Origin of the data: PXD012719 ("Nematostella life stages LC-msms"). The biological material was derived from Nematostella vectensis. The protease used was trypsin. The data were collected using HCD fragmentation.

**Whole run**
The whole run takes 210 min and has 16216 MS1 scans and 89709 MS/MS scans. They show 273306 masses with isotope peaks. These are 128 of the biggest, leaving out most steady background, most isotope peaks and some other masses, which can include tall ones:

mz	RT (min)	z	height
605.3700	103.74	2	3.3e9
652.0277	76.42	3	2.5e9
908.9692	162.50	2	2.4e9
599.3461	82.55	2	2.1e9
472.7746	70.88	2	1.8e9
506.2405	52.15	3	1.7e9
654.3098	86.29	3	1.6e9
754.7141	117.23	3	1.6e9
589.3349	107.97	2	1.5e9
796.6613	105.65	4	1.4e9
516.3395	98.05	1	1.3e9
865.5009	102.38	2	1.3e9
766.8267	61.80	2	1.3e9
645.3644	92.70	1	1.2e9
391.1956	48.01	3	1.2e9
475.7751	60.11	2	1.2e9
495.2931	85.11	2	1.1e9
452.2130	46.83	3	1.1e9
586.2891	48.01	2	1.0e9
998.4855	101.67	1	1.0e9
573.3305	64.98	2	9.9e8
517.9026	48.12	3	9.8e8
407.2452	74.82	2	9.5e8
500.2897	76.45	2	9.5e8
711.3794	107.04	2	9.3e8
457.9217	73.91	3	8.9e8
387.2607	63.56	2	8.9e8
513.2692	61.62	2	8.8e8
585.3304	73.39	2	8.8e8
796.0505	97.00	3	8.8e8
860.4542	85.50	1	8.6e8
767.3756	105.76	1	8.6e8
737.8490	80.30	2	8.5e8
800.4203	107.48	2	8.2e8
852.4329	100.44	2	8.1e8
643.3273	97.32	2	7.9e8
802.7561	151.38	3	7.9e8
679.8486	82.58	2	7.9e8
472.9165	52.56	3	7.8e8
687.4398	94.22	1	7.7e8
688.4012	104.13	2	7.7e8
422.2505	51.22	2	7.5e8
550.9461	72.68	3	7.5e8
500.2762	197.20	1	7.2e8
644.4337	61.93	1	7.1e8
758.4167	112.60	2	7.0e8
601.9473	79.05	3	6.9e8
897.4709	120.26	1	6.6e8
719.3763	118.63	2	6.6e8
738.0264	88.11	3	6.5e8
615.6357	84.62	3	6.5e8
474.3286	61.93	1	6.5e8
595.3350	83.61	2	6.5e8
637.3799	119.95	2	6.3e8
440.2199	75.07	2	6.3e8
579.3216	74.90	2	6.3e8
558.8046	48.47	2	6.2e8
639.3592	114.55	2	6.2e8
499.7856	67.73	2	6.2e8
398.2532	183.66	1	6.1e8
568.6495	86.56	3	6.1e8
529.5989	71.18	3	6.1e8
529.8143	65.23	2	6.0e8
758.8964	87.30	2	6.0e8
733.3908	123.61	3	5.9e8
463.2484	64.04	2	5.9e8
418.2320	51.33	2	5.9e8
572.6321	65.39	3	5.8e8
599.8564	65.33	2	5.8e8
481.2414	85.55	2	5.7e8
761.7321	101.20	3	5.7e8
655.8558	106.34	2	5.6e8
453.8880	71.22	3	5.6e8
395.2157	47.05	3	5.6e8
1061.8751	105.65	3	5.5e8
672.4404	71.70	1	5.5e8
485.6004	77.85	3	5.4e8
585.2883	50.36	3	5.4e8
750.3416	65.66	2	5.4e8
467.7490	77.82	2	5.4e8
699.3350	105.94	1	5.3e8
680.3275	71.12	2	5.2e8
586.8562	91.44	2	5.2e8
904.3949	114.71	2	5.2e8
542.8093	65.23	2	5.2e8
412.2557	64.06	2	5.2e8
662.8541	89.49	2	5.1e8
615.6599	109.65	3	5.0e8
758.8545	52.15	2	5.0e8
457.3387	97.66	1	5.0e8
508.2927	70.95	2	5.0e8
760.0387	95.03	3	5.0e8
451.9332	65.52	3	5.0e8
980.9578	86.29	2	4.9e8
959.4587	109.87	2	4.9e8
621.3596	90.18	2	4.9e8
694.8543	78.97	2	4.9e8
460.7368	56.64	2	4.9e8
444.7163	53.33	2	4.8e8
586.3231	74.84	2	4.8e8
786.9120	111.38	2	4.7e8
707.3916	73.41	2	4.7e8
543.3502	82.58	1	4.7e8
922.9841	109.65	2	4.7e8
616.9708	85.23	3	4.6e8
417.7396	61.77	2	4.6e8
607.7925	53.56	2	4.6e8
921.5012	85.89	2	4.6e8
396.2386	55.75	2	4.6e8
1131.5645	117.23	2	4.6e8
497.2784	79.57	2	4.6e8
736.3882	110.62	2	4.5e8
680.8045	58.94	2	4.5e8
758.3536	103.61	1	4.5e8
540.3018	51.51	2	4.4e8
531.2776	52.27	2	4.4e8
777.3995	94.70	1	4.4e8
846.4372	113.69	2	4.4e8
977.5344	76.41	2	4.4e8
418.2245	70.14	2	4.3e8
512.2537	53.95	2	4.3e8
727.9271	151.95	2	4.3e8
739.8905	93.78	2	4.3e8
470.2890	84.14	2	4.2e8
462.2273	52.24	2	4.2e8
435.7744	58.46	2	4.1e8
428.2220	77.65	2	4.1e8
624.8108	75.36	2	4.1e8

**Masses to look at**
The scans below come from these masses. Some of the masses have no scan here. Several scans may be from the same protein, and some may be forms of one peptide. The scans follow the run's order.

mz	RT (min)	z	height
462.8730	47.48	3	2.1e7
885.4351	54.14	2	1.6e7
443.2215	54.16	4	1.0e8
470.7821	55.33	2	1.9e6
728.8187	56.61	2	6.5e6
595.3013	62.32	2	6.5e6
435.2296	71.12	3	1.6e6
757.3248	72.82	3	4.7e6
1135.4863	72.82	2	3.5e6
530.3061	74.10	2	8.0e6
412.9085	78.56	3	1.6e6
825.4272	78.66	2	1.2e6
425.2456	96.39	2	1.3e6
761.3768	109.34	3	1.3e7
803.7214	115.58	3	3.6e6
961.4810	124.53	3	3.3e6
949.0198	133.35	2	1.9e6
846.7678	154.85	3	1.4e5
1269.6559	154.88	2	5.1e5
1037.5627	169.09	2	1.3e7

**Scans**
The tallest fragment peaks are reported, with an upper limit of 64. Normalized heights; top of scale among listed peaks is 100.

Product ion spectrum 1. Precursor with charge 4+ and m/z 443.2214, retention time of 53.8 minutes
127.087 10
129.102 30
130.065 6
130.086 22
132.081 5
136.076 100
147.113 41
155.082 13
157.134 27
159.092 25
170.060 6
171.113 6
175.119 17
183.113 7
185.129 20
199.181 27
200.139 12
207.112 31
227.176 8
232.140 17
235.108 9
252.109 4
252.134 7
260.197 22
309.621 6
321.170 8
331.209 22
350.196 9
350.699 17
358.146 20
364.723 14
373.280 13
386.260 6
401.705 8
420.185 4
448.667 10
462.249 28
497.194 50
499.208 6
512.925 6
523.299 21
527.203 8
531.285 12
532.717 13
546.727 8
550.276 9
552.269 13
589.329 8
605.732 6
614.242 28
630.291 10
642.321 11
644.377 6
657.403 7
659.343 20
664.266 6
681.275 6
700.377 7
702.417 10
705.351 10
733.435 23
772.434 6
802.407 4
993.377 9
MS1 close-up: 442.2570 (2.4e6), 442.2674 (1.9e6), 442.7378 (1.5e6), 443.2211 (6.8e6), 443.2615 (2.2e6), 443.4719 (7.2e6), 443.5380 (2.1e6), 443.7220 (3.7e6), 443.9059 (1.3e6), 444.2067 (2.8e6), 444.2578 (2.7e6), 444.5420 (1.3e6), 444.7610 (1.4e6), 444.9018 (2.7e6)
Peptide: YAPHNNHDYDVALIK, highly likely
Source protein: Peptidase S1 domain-containing protein (NEMVEDRAFT_v1g236044, A7SX50)
Fragment matches: 129.102 [y1-H2O], 130.086 [y1-NH3], 136.076 [Imm-Y], 147.113 [y1], 207.112 [a2], 235.108 [b2], 260.197 [y2], 373.280 [y3], 605.732 [b10-NH3++], 614.242 [b10++], 642.321 [y11-H2O++]

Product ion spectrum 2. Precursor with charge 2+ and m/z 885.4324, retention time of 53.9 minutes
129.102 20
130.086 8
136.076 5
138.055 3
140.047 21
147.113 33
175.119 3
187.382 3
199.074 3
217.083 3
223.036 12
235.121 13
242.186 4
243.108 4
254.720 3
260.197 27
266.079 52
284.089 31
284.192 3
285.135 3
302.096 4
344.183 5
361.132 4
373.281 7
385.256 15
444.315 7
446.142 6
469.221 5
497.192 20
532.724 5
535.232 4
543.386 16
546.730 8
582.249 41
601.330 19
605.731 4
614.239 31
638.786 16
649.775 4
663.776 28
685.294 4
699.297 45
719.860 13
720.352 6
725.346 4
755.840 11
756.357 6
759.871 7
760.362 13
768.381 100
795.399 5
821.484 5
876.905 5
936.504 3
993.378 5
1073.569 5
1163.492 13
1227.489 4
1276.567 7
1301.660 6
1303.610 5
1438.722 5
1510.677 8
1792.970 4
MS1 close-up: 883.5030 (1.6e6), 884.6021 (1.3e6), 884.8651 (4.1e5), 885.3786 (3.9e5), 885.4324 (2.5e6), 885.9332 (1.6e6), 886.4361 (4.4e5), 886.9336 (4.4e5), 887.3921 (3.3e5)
Same neutral mass as scan 1, at another charge and at about the same time. Shared peaks include that scan's b10++, y1, y2 and y3.
Peptide: YAPHNNHDYDVALIK, almost certain
Source protein: Peptidase S1 domain-containing protein (NEMVEDRAFT_v1g236044, A7SX50)
Fragment matches: 129.102 [y1-H2O], 130.086 [y1-NH3], 136.076 [Imm-Y], 147.113 [y1], 235.121 [int. PH], 242.186 [y2-H2O], 260.197 [y2], 373.281 [y3], 444.315 [y4], 469.221 [b4], 543.386 [y5], 605.731 [b10-NH3++], 614.239 [b10++], 663.776 [b11++], 699.297 [b12++], 719.860 [y12++], 755.840 [b13++], 759.871 [y13-NH3++], 768.381 [y13++], 795.399 [y14-NH3++], 821.484 [y7], 876.905 [precursor-NH3++], 936.504 [y8], 1073.569 [y9], 1227.489 [b10], 1301.660 [y11], 1438.722 [y12], 1510.677 [b13]

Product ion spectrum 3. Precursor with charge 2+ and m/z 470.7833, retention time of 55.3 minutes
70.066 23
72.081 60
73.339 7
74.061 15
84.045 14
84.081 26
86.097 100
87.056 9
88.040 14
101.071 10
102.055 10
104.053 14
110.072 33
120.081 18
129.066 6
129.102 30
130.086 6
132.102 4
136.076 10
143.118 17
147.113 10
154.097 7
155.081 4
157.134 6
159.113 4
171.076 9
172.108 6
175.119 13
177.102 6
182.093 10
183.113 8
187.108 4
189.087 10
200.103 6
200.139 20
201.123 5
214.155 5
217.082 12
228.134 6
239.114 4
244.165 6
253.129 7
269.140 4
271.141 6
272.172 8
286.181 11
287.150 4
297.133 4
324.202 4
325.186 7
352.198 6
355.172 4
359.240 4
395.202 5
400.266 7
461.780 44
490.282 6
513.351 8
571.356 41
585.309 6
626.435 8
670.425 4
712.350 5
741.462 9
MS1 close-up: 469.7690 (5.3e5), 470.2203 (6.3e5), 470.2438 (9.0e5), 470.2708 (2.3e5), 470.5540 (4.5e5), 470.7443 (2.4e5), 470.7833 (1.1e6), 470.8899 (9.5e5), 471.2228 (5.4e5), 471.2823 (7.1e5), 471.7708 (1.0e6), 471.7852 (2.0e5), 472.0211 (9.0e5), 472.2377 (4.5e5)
Peptide: QAAVPLVSR, highly likely
Source protein: Peptidase S1 domain-containing protein (NEMVEDRAFT_v1g236044, A7SX50)
Fragment matches: 70.066 [Imm-P], 72.081 [Imm-V], 84.045 [Imm-Q-NH3], 86.097 [Imm-L/I], 101.071 [a1], 159.113 [int. VS-CO], 172.108 [a2], 175.119 [y1], 182.093 [b2-H2O], 187.108 [int. VS], 200.103 [b2], 253.129 [b3-H2O], 271.141 [b3], 286.181 [y5++], 352.198 [b4-H2O], 461.780 [precursor-H2O++], 571.356 [y5], 670.425 [y6], 741.462 [y7]

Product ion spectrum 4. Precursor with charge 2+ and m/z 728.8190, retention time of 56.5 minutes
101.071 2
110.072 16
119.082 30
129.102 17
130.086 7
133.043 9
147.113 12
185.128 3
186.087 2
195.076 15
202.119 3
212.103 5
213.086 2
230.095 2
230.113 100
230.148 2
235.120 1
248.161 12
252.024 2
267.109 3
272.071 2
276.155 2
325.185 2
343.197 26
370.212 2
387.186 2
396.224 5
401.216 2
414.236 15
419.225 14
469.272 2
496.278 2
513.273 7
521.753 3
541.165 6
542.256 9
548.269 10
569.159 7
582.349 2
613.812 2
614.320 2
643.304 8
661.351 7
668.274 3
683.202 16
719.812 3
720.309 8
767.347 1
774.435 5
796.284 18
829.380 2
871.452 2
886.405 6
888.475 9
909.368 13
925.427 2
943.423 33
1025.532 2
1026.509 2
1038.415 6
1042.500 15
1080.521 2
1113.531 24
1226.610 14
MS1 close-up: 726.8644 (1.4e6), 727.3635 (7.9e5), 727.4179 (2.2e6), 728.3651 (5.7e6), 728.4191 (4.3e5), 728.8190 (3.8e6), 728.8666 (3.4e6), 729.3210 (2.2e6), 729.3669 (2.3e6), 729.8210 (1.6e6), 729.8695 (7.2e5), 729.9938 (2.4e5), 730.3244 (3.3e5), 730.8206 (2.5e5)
Peptide: C(+39.99)GAC(+57.02)HNLIEGNTK, more likely than not
Source protein: Uncharacterized protein (NEMVEDRAFT_v1g177334, A7RFX6), if the peptide is right
Fragment matches: 110.072 [Imm-H], 129.102 [y1-H2O], 130.086 [y1-NH3], 133.043 [Imm-C(cam)], 147.113 [y1], 230.148 [y2-H2O], 248.161 [y2], 272.071 [b3], 401.216 [y4-H2O], 419.225 [y4], 513.273 [y9++], 541.165 [a5], 548.269 [y5], 569.159 [b5], 661.351 [y6], 683.202 [b6], 719.812 [precursor-H2O++], 720.309 [precursor-NH3++], 774.435 [y7], 796.284 [b7], 871.452 [y8-NH3], 888.475 [y8], 909.368 [b8], 1025.532 [y9], 1038.415 [b9]

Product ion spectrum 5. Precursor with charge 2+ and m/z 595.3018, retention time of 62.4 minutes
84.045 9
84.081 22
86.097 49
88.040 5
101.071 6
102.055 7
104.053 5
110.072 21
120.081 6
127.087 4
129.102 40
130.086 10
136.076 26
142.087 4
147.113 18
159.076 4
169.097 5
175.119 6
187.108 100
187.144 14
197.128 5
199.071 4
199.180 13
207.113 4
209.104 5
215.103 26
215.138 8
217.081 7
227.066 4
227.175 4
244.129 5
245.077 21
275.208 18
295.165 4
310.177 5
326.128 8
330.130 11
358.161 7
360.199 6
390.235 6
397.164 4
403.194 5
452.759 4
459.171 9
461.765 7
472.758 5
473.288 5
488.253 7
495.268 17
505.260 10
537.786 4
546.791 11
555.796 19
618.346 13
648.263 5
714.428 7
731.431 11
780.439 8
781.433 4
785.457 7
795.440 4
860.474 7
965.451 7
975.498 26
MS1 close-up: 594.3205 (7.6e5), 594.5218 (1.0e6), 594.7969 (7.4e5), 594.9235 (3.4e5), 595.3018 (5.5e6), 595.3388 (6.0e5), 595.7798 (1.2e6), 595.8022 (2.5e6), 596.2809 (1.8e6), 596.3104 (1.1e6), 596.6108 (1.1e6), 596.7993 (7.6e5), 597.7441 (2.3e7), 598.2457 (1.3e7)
Peptide: no reliable match

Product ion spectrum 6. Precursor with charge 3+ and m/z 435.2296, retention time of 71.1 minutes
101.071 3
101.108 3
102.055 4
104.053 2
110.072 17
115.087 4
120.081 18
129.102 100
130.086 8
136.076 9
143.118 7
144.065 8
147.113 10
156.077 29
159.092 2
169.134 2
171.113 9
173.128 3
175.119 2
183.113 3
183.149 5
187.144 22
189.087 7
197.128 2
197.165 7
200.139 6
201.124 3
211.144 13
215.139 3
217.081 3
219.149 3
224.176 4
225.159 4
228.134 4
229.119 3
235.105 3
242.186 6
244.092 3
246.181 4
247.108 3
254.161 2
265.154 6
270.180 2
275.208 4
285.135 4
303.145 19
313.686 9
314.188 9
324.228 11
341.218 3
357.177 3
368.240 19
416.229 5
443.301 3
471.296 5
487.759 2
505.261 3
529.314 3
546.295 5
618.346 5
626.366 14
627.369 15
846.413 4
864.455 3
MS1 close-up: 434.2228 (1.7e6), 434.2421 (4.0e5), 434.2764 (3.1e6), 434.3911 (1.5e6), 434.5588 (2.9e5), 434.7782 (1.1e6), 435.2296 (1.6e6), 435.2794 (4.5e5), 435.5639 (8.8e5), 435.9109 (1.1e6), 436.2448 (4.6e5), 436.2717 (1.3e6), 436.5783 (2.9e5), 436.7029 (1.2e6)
Peptide: DTINEILDDKK, highly likely
Source protein: Uncharacterized protein (NEMVEDRAFT_v1g242264, A7S1V5)
Fragment matches: 101.108 [Imm-K], 102.055 [Imm-E], 129.102 [y1-H2O], 130.086 [y1-NH3], 147.113 [y1], 189.087 [a2], 217.081 [b2], 275.208 [y2], 487.759 [y8++], 505.261 [y4], 618.346 [y5]

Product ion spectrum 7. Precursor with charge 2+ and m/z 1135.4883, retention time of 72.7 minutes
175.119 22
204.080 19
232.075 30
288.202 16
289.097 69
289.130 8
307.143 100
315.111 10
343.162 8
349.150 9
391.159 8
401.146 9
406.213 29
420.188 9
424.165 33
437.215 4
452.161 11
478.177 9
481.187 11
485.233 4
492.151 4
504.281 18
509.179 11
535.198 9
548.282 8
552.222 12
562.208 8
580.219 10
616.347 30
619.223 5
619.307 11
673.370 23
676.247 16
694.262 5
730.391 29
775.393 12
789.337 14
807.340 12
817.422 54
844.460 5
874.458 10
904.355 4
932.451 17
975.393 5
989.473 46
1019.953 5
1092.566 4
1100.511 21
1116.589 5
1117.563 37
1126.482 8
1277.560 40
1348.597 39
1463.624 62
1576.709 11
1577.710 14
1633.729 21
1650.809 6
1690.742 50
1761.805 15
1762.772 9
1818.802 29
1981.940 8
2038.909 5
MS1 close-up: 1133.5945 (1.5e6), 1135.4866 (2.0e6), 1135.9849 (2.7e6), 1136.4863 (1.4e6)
Peptide: C(+57.02)AGYGAGGIDAC(+57.02)QGDSGGPLVC(+57.02)K, almost certain
Source protein: Peptidase S1 domain-containing protein (NEMVEDRAFT_v1g236044, A7SX50)
Fragment matches: 204.080 [a2], 232.075 [b2], 289.097 [b3], 307.143 [y2], 343.162 [int. GGID], 349.150 [int. AGYG], 406.213 [y3], 424.165 [a4], 452.161 [b4], 481.187 [a5], 509.179 [b5], 552.222 [a6], 562.208 [b6-H2O], 580.219 [b6], 616.347 [y5], 673.370 [y6], 676.247 [b8-H2O], 694.262 [b8], 730.391 [y7], 789.337 [b9-H2O], 807.340 [b9], 817.422 [y8], 904.355 [b10-H2O], 932.451 [y9], 975.393 [b11-H2O], 989.473 [y10], 1019.953 [y21++], 1100.511 [y11-NH3], 1126.482 [precursor-H2O++], 1277.560 [y12], 1348.597 [y13], 1463.624 [y14], 1576.709 [y15], 1577.710 [y15 iso1], 1633.729 [y16], 1690.742 [y17], 1818.802 [y19], 2038.909 [y21]

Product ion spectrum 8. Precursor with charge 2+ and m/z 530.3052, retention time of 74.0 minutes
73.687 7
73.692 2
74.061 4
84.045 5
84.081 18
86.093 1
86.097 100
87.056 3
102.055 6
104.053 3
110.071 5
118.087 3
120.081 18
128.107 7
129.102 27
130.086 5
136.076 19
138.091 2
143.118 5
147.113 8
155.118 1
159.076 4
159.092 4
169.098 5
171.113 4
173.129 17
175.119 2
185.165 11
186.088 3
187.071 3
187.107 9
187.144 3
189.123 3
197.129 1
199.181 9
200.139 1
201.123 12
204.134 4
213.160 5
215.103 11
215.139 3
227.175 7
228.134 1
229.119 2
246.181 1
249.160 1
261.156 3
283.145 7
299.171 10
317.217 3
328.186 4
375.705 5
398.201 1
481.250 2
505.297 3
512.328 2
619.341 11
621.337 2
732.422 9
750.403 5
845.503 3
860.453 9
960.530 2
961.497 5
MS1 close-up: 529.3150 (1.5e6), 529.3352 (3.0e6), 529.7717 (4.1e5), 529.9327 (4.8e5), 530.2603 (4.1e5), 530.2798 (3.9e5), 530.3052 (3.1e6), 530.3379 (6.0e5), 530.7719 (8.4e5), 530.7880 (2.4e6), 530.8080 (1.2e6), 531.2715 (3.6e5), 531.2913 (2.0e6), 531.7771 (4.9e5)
Peptide: VDIINSTLGK, almost certain
Source protein: Aminotransferase class I/classII large domain-containing protein (NEMVEDRAFT_v1g113623, A7SCT4)
Fragment matches: 74.061 [Imm-T], 84.081 [Imm-K-NH3], 86.097 [Imm-L/I], 87.056 [Imm-N], 129.102 [y1-H2O], 130.086 [y1-NH3], 147.113 [y1], 187.107 [a2], 204.134 [y2], 215.103 [b2], 317.217 [y3], 328.186 [b3], 505.297 [y5], 619.341 [y6], 732.422 [y7], 845.503 [y8], 960.530 [y9]

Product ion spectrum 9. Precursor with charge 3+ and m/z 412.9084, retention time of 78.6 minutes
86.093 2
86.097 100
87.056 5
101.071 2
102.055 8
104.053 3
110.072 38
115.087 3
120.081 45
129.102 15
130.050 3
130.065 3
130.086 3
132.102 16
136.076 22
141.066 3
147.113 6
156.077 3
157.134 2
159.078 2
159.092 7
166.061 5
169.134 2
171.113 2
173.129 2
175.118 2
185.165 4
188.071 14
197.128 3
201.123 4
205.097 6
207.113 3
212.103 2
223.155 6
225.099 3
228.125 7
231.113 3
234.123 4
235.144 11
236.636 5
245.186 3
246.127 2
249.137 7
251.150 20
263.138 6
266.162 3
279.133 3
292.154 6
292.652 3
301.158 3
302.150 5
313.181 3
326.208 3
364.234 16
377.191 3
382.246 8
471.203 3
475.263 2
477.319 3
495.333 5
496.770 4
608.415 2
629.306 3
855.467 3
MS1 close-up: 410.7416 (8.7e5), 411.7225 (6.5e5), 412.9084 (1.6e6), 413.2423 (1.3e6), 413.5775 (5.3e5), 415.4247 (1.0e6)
Peptide: QVGSAWILIHL, less likely
Source protein: Uncharacterized protein (NEMVEDRAFT_v1g240951, A7RVD8), if the peptide is right
Fragment matches: 86.097 [Imm-L/I], 101.071 [a1], 110.072 [Imm-H], 132.102 [y1], 159.092 [Imm-W], 251.150 [y2-H2O], 364.234 [y3-H2O], 382.246 [y3], 477.319 [y4-H2O], 495.333 [y4], 608.415 [y5], 629.306 [b6], 855.467 [b8]

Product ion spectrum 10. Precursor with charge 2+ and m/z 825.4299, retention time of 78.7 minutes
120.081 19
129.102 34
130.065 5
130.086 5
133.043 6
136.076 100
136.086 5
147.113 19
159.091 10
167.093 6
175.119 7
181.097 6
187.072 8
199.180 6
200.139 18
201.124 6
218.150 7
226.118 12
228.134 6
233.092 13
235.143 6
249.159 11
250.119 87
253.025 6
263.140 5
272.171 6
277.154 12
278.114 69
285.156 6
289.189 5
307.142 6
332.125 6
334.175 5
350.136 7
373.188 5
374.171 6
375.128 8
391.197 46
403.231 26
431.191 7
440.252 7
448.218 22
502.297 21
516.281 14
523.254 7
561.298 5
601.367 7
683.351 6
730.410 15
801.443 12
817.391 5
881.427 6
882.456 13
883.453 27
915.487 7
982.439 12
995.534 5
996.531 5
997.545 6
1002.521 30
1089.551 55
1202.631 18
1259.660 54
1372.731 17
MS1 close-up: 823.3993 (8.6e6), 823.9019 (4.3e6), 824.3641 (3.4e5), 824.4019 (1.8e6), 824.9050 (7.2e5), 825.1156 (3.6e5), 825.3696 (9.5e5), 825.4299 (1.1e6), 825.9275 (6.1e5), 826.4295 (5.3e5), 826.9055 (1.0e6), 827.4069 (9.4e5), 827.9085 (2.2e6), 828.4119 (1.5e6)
Peptide: NYLGLSSNAEVVNAAK, almost certain
Source protein: Aminotransferase class I/classII large domain-containing protein (NEMVEDRAFT_v1g113623, A7SCT4)
Fragment matches: 129.102 [y1-H2O], 130.086 [y1-NH3], 136.076 [Imm-Y], 147.113 [y1], 200.139 [y2-H2O], 201.124 [y2-NH3], 218.150 [y2], 249.159 [int. YL-CO], 250.119 [a2], 277.154 [int. YL], 278.114 [b2], 285.156 [int. VNA], 289.189 [y3], 334.175 [int. YLG], 373.188 [b3-H2O], 374.171 [b3-NH3], 391.197 [b3], 403.231 [y4], 431.191 [b4-NH3], 448.218 [b4], 502.297 [y5], 561.298 [b5], 601.367 [y6], 730.410 [y7], 801.443 [y8], 915.487 [y9], 1002.521 [y10], 1089.551 [y11], 1202.631 [y12], 1259.660 [y13], 1372.731 [y14]

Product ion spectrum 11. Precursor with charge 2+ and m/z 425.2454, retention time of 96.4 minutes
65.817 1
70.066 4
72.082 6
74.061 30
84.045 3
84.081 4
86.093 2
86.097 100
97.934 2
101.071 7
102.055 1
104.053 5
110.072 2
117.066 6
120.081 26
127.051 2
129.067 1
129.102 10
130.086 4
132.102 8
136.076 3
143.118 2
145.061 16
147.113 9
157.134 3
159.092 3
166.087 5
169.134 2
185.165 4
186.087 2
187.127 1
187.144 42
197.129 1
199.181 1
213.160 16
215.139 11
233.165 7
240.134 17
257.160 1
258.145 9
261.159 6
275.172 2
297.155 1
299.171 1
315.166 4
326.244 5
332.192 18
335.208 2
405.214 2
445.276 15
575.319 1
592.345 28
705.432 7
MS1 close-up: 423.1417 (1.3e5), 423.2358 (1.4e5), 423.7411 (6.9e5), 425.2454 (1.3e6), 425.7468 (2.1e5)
Peptide: SGIFLGAGK, more likely than not; or SIGFLGAGK, less likely
The order of two neighbouring residues is in doubt.
Fragment matches under the best match: 84.081 [Imm-K-NH3], 86.097 [Imm-L/I], 101.071 [int. GA-CO], 117.066 [a2], 120.081 [Imm-F], 127.051 [b2-H2O], 129.067 [int. GA], 129.102 [y1-H2O], 130.086 [y1-NH3], 145.061 [b2], 147.113 [y1], 186.087 [int. GAG], 233.165 [int. IF-CO], 240.134 [b3-H2O], 257.160 [y3-H2O], 258.145 [b3], 261.159 [int. IF], 275.172 [y3], 299.171 [int. LGAG], 315.166 [y4-NH3], 332.192 [y4], 405.214 [b4], 445.276 [y5], 575.319 [b6], 592.345 [y6], 705.432 [y7]

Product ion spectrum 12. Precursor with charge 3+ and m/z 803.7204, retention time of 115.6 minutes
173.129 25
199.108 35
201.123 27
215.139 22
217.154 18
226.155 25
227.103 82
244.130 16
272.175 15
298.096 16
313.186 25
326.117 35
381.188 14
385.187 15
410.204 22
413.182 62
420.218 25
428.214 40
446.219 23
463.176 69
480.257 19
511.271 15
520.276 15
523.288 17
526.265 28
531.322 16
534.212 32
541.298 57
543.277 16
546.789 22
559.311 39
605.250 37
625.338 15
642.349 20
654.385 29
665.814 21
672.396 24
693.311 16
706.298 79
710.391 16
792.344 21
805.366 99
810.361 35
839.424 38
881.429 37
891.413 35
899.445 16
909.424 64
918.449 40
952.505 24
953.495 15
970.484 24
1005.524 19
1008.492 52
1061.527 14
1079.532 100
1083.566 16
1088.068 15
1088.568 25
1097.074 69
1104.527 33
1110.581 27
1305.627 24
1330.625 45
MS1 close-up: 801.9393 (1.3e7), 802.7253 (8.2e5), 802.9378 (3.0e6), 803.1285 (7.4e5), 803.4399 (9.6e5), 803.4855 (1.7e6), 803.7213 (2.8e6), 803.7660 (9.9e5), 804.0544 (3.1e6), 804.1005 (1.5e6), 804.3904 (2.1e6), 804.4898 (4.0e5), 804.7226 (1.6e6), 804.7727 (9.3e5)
Peptide: TPHIC(+57.02)GGSVVAPEWIVTAAHC(+57.02)F, almost certain
Source protein: Peptidase S1 domain-containing protein (NEMVEDRAFT_v1g236044, A7SX50)
Fragment matches: 173.129 [int. VT-CO], 199.108 [b2], 201.123 [int. VT], 227.103 [int. PE], 244.130 [int. GSV], 298.096 [int. HC(+57.02)], 326.117 [y2], 381.188 [int. TAAH], 413.182 [int. PEW], 463.176 [y3], 526.265 [int. PEWI], 534.212 [y4], 605.250 [y5], 625.338 [int. PEWIV], 665.814 [y11++], 706.298 [y6], 792.344 [b8-H2O], 805.366 [y7], 810.361 [b8], 881.429 [a9], 891.413 [b9-H2O], 909.424 [b9], 918.449 [y8], 1008.492 [b10], 1061.527 [b11-H2O], 1079.532 [b11], 1104.527 [y9], 1305.627 [b13], 1330.625 [y11]

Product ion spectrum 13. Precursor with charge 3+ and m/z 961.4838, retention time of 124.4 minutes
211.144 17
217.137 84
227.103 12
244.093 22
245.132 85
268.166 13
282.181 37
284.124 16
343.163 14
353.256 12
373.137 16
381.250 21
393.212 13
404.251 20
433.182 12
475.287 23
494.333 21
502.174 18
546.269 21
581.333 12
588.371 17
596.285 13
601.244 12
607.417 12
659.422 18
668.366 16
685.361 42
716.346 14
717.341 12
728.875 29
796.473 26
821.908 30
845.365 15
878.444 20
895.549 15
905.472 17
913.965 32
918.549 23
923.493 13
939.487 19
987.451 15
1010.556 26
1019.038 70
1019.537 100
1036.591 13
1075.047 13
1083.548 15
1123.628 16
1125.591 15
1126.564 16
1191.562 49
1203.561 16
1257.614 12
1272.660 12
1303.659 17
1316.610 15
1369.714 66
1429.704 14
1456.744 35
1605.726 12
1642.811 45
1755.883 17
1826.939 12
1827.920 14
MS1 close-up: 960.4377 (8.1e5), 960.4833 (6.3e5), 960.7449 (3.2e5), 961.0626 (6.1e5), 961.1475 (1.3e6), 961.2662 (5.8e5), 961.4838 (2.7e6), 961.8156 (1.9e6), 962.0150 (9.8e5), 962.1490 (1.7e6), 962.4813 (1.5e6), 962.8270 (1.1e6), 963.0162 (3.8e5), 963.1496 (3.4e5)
Peptide: IMVDQEEPIALGESPFDDVHALAGSLK via the M+1 peak, almost certain
Source protein: Uncharacterized protein (NEMVEDRAFT_v1g80747, A7RG60)
Fragment matches: 211.144 [int. PI], 217.137 [a2], 227.103 [int. EP], 244.093 [int. DQ], 245.132 [b2], 282.181 [int. PIA], 343.163 [int. VDQ], 373.137 [int. DQE], 404.251 [y4], 475.287 [y5], 502.174 [int. DQEE], 581.333 [int. PIALGE], 588.371 [y6], 685.361 [y13++], 728.875 [y14++], 796.473 [y8], 821.908 [y16++], 845.365 [b7], 878.444 [y17++], 913.965 [y18++], 1010.556 [y10], 1019.038 [y20++], 1019.537 [y20++ iso1], 1075.047 [y21-NH3++], 1083.548 [y21++], 1125.591 [y11], 1272.660 [y12], 1369.714 [y13], 1456.744 [y14], 1642.811 [y16], 1755.883 [y17], 1826.939 [y18]

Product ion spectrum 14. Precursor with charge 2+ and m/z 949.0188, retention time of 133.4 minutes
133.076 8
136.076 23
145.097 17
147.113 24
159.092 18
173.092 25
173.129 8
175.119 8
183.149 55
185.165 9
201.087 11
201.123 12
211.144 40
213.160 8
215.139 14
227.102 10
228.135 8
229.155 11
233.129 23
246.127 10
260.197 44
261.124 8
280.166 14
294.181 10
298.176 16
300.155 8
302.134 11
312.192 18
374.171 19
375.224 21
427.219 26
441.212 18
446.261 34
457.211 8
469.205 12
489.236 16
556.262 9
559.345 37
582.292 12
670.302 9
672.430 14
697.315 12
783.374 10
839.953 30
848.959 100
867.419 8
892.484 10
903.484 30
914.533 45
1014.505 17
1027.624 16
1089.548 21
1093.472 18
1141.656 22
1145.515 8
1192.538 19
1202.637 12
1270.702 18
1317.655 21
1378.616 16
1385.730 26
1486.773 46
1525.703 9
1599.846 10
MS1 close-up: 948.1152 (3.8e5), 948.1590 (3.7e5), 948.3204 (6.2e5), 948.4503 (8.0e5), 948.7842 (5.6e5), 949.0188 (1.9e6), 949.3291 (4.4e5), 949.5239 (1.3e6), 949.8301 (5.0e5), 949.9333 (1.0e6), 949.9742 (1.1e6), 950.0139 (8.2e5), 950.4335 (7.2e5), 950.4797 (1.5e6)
Peptide: ISPLTDENINQILADLK, almost certain
Source protein: Uncharacterized protein (NEMVEDRAFT_v1g242264, A7S1V5)
Fragment matches: 147.113 [y1], 173.129 [a2], 183.149 [int. PL-CO], 201.123 [b2], 211.144 [int. PL], 215.139 [int. LT], 228.135 [int. NI], 260.197 [y2], 280.166 [b3-H2O], 294.181 [int. PLT-H2O], 298.176 [b3], 300.155 [int. LAD], 312.192 [int. PLT], 375.224 [y3], 427.219 [int. PLTD], 446.261 [y4], 556.262 [int. PLTDE], 559.345 [y5], 670.302 [int. PLTDEN], 672.430 [y6], 839.953 [y15-H2O++], 848.959 [y15++], 892.484 [y16++], 914.533 [y8], 1027.624 [y9], 1141.656 [y10], 1270.702 [y11], 1385.730 [y12], 1486.773 [y13], 1599.846 [y14]

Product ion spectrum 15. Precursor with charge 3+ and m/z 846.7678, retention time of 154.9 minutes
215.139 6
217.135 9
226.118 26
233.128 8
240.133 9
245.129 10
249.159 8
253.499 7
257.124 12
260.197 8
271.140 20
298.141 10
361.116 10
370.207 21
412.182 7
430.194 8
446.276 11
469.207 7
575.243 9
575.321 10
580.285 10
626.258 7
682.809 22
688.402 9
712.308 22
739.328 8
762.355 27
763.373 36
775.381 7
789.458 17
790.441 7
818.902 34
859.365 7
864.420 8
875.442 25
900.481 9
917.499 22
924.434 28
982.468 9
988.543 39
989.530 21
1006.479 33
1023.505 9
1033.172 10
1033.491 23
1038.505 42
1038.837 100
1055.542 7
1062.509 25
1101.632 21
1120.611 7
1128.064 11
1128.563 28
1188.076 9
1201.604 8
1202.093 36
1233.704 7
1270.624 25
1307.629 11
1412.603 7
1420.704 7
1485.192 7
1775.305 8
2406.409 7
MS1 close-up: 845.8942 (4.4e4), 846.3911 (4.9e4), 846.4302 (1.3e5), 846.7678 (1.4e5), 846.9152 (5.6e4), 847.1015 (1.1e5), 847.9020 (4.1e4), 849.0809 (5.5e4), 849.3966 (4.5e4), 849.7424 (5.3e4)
Peptide: IYGSAIVNEDPFMLAQTLEWIK, highly likely
Source protein: Uncharacterized protein (NEMVEDRAFT_v1g240951, A7RVD8)
Fragment matches: 249.159 [a2], 260.197 [y2], 446.276 [y3], 575.321 [y4], 688.402 [y5], 789.458 [y6], 900.481 [y7-NH3], 917.499 [y7], 988.543 [y8], 1062.509 [b10], 1101.632 [y9]

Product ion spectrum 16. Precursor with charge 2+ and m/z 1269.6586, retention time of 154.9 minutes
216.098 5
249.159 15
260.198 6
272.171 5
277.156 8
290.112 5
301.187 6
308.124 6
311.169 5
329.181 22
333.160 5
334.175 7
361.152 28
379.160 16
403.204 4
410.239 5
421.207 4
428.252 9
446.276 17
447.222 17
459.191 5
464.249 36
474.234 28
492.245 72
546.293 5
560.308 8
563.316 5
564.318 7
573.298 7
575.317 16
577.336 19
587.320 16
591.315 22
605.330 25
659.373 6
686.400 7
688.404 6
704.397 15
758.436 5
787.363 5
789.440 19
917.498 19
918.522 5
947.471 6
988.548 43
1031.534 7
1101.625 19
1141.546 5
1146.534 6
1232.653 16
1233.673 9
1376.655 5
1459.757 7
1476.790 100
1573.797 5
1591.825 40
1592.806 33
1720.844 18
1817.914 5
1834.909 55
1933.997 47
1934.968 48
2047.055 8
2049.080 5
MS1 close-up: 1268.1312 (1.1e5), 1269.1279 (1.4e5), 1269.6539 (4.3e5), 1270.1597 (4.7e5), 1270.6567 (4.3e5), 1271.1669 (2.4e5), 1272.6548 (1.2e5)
Same neutral mass as scan 15, in a different charge state and at about the same time. The peaks in common include scan 15's y2, y3, y4, y5, y6, y7, y8 and y9.
Peptide: IYGSAIVNEDPFMLAQTLEWIK, highly likely
Source protein: Uncharacterized protein (NEMVEDRAFT_v1g240951, A7RVD8)
Fragment matches: 216.098 [int. GSA], 249.159 [a2], 260.198 [y2], 277.156 [b2], 290.112 [int. YGS-H2O], 308.124 [int. YGS], 329.181 [int. GSAI], 334.175 [b3], 379.160 [int. YGSA], 403.204 [b4-H2O], 421.207 [b4], 446.276 [y3], 464.249 [a5], 474.234 [b5-H2O], 492.245 [b5], 575.317 [y4], 577.336 [a6], 587.320 [b6-H2O], 605.330 [b6], 688.404 [y5], 704.397 [b7], 789.440 [y6], 917.498 [y7], 947.471 [b9], 988.548 [y8], 1101.625 [y9], 1141.546 [b11-H2O], 1232.653 [y10], 1459.757 [y12-NH3], 1476.790 [y12], 1573.797 [y13-H2O], 1591.825 [y13], 1720.844 [y14], 1834.909 [y15], 1933.997 [y16], 2047.055 [y17]

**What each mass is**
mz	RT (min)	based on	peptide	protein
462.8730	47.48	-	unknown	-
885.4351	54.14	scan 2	YAPHNNHDYDVALIK	Peptidase S1 domain-containing protein (A7SX50)
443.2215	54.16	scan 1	YAPHNNHDYDVALIK	Peptidase S1 domain-containing protein (A7SX50)
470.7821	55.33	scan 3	QAAVPLVSR	Peptidase S1 domain-containing protein (A7SX50)
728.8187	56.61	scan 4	C(+39.99)GAC(+57.02)HNLIEGNTK (uncertain)	Uncharacterized protein (A7RFX6), if the peptide is right
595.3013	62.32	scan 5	unknown	-
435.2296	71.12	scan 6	DTINEILDDKK	Uncharacterized protein (A7S1V5)
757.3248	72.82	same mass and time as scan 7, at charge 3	C(+57.02)AGYGAGGIDAC(+57.02)QGDSGGPLVC(+57.02)K	Peptidase S1 domain-containing protein (A7SX50)
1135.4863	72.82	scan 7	C(+57.02)AGYGAGGIDAC(+57.02)QGDSGGPLVC(+57.02)K	Peptidase S1 domain-containing protein (A7SX50)
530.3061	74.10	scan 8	VDIINSTLGK	Aminotransferase class I/classII large domain-containing protein (A7SCT4)
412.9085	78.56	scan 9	QVGSAWILIHL (only a guess)	Uncharacterized protein (A7RVD8), if the peptide is right
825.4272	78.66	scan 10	NYLGLSSNAEVVNAAK	Aminotransferase class I/classII large domain-containing protein (A7SCT4)
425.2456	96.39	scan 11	SGIFLGAGK (uncertain)	-
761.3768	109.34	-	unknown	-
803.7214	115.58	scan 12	TPHIC(+57.02)GGSVVAPEWIVTAAHC(+57.02)F	Peptidase S1 domain-containing protein (A7SX50)
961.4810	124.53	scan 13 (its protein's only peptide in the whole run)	IMVDQEEPIALGESPFDDVHALAGSLK via the M+1 peak	Uncharacterized protein (A7RG60) (rests on one peptide)
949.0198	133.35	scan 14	ISPLTDENINQILADLK	Uncharacterized protein (A7S1V5)
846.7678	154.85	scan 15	IYGSAIVNEDPFMLAQTLEWIK	Uncharacterized protein (A7RVD8)
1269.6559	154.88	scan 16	IYGSAIVNEDPFMLAQTLEWIK	Uncharacterized protein (A7RVD8)
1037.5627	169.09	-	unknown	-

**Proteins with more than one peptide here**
- Scans 1, 2, 3, 7 and 12: 4 peptides of Peptidase S1 domain-containing protein (NEMVEDRAFT_v1g236044, A7SX50). These scans cover residues 75-96, 135-149, 198-206 and 226-248 of its 291 residues.
- Scans 6 and 14: 2 peptides of Uncharacterized protein (NEMVEDRAFT_v1g242264, A7S1V5). These scans cover residues 4753-4769 and 4787-4797 of its 5418 residues.
- Scans 8 and 10: 2 peptides of Aminotransferase class I/classII large domain-containing protein (NEMVEDRAFT_v1g113623, A7SCT4). These scans cover residues 65-80 and 247-256 of its 412 residues.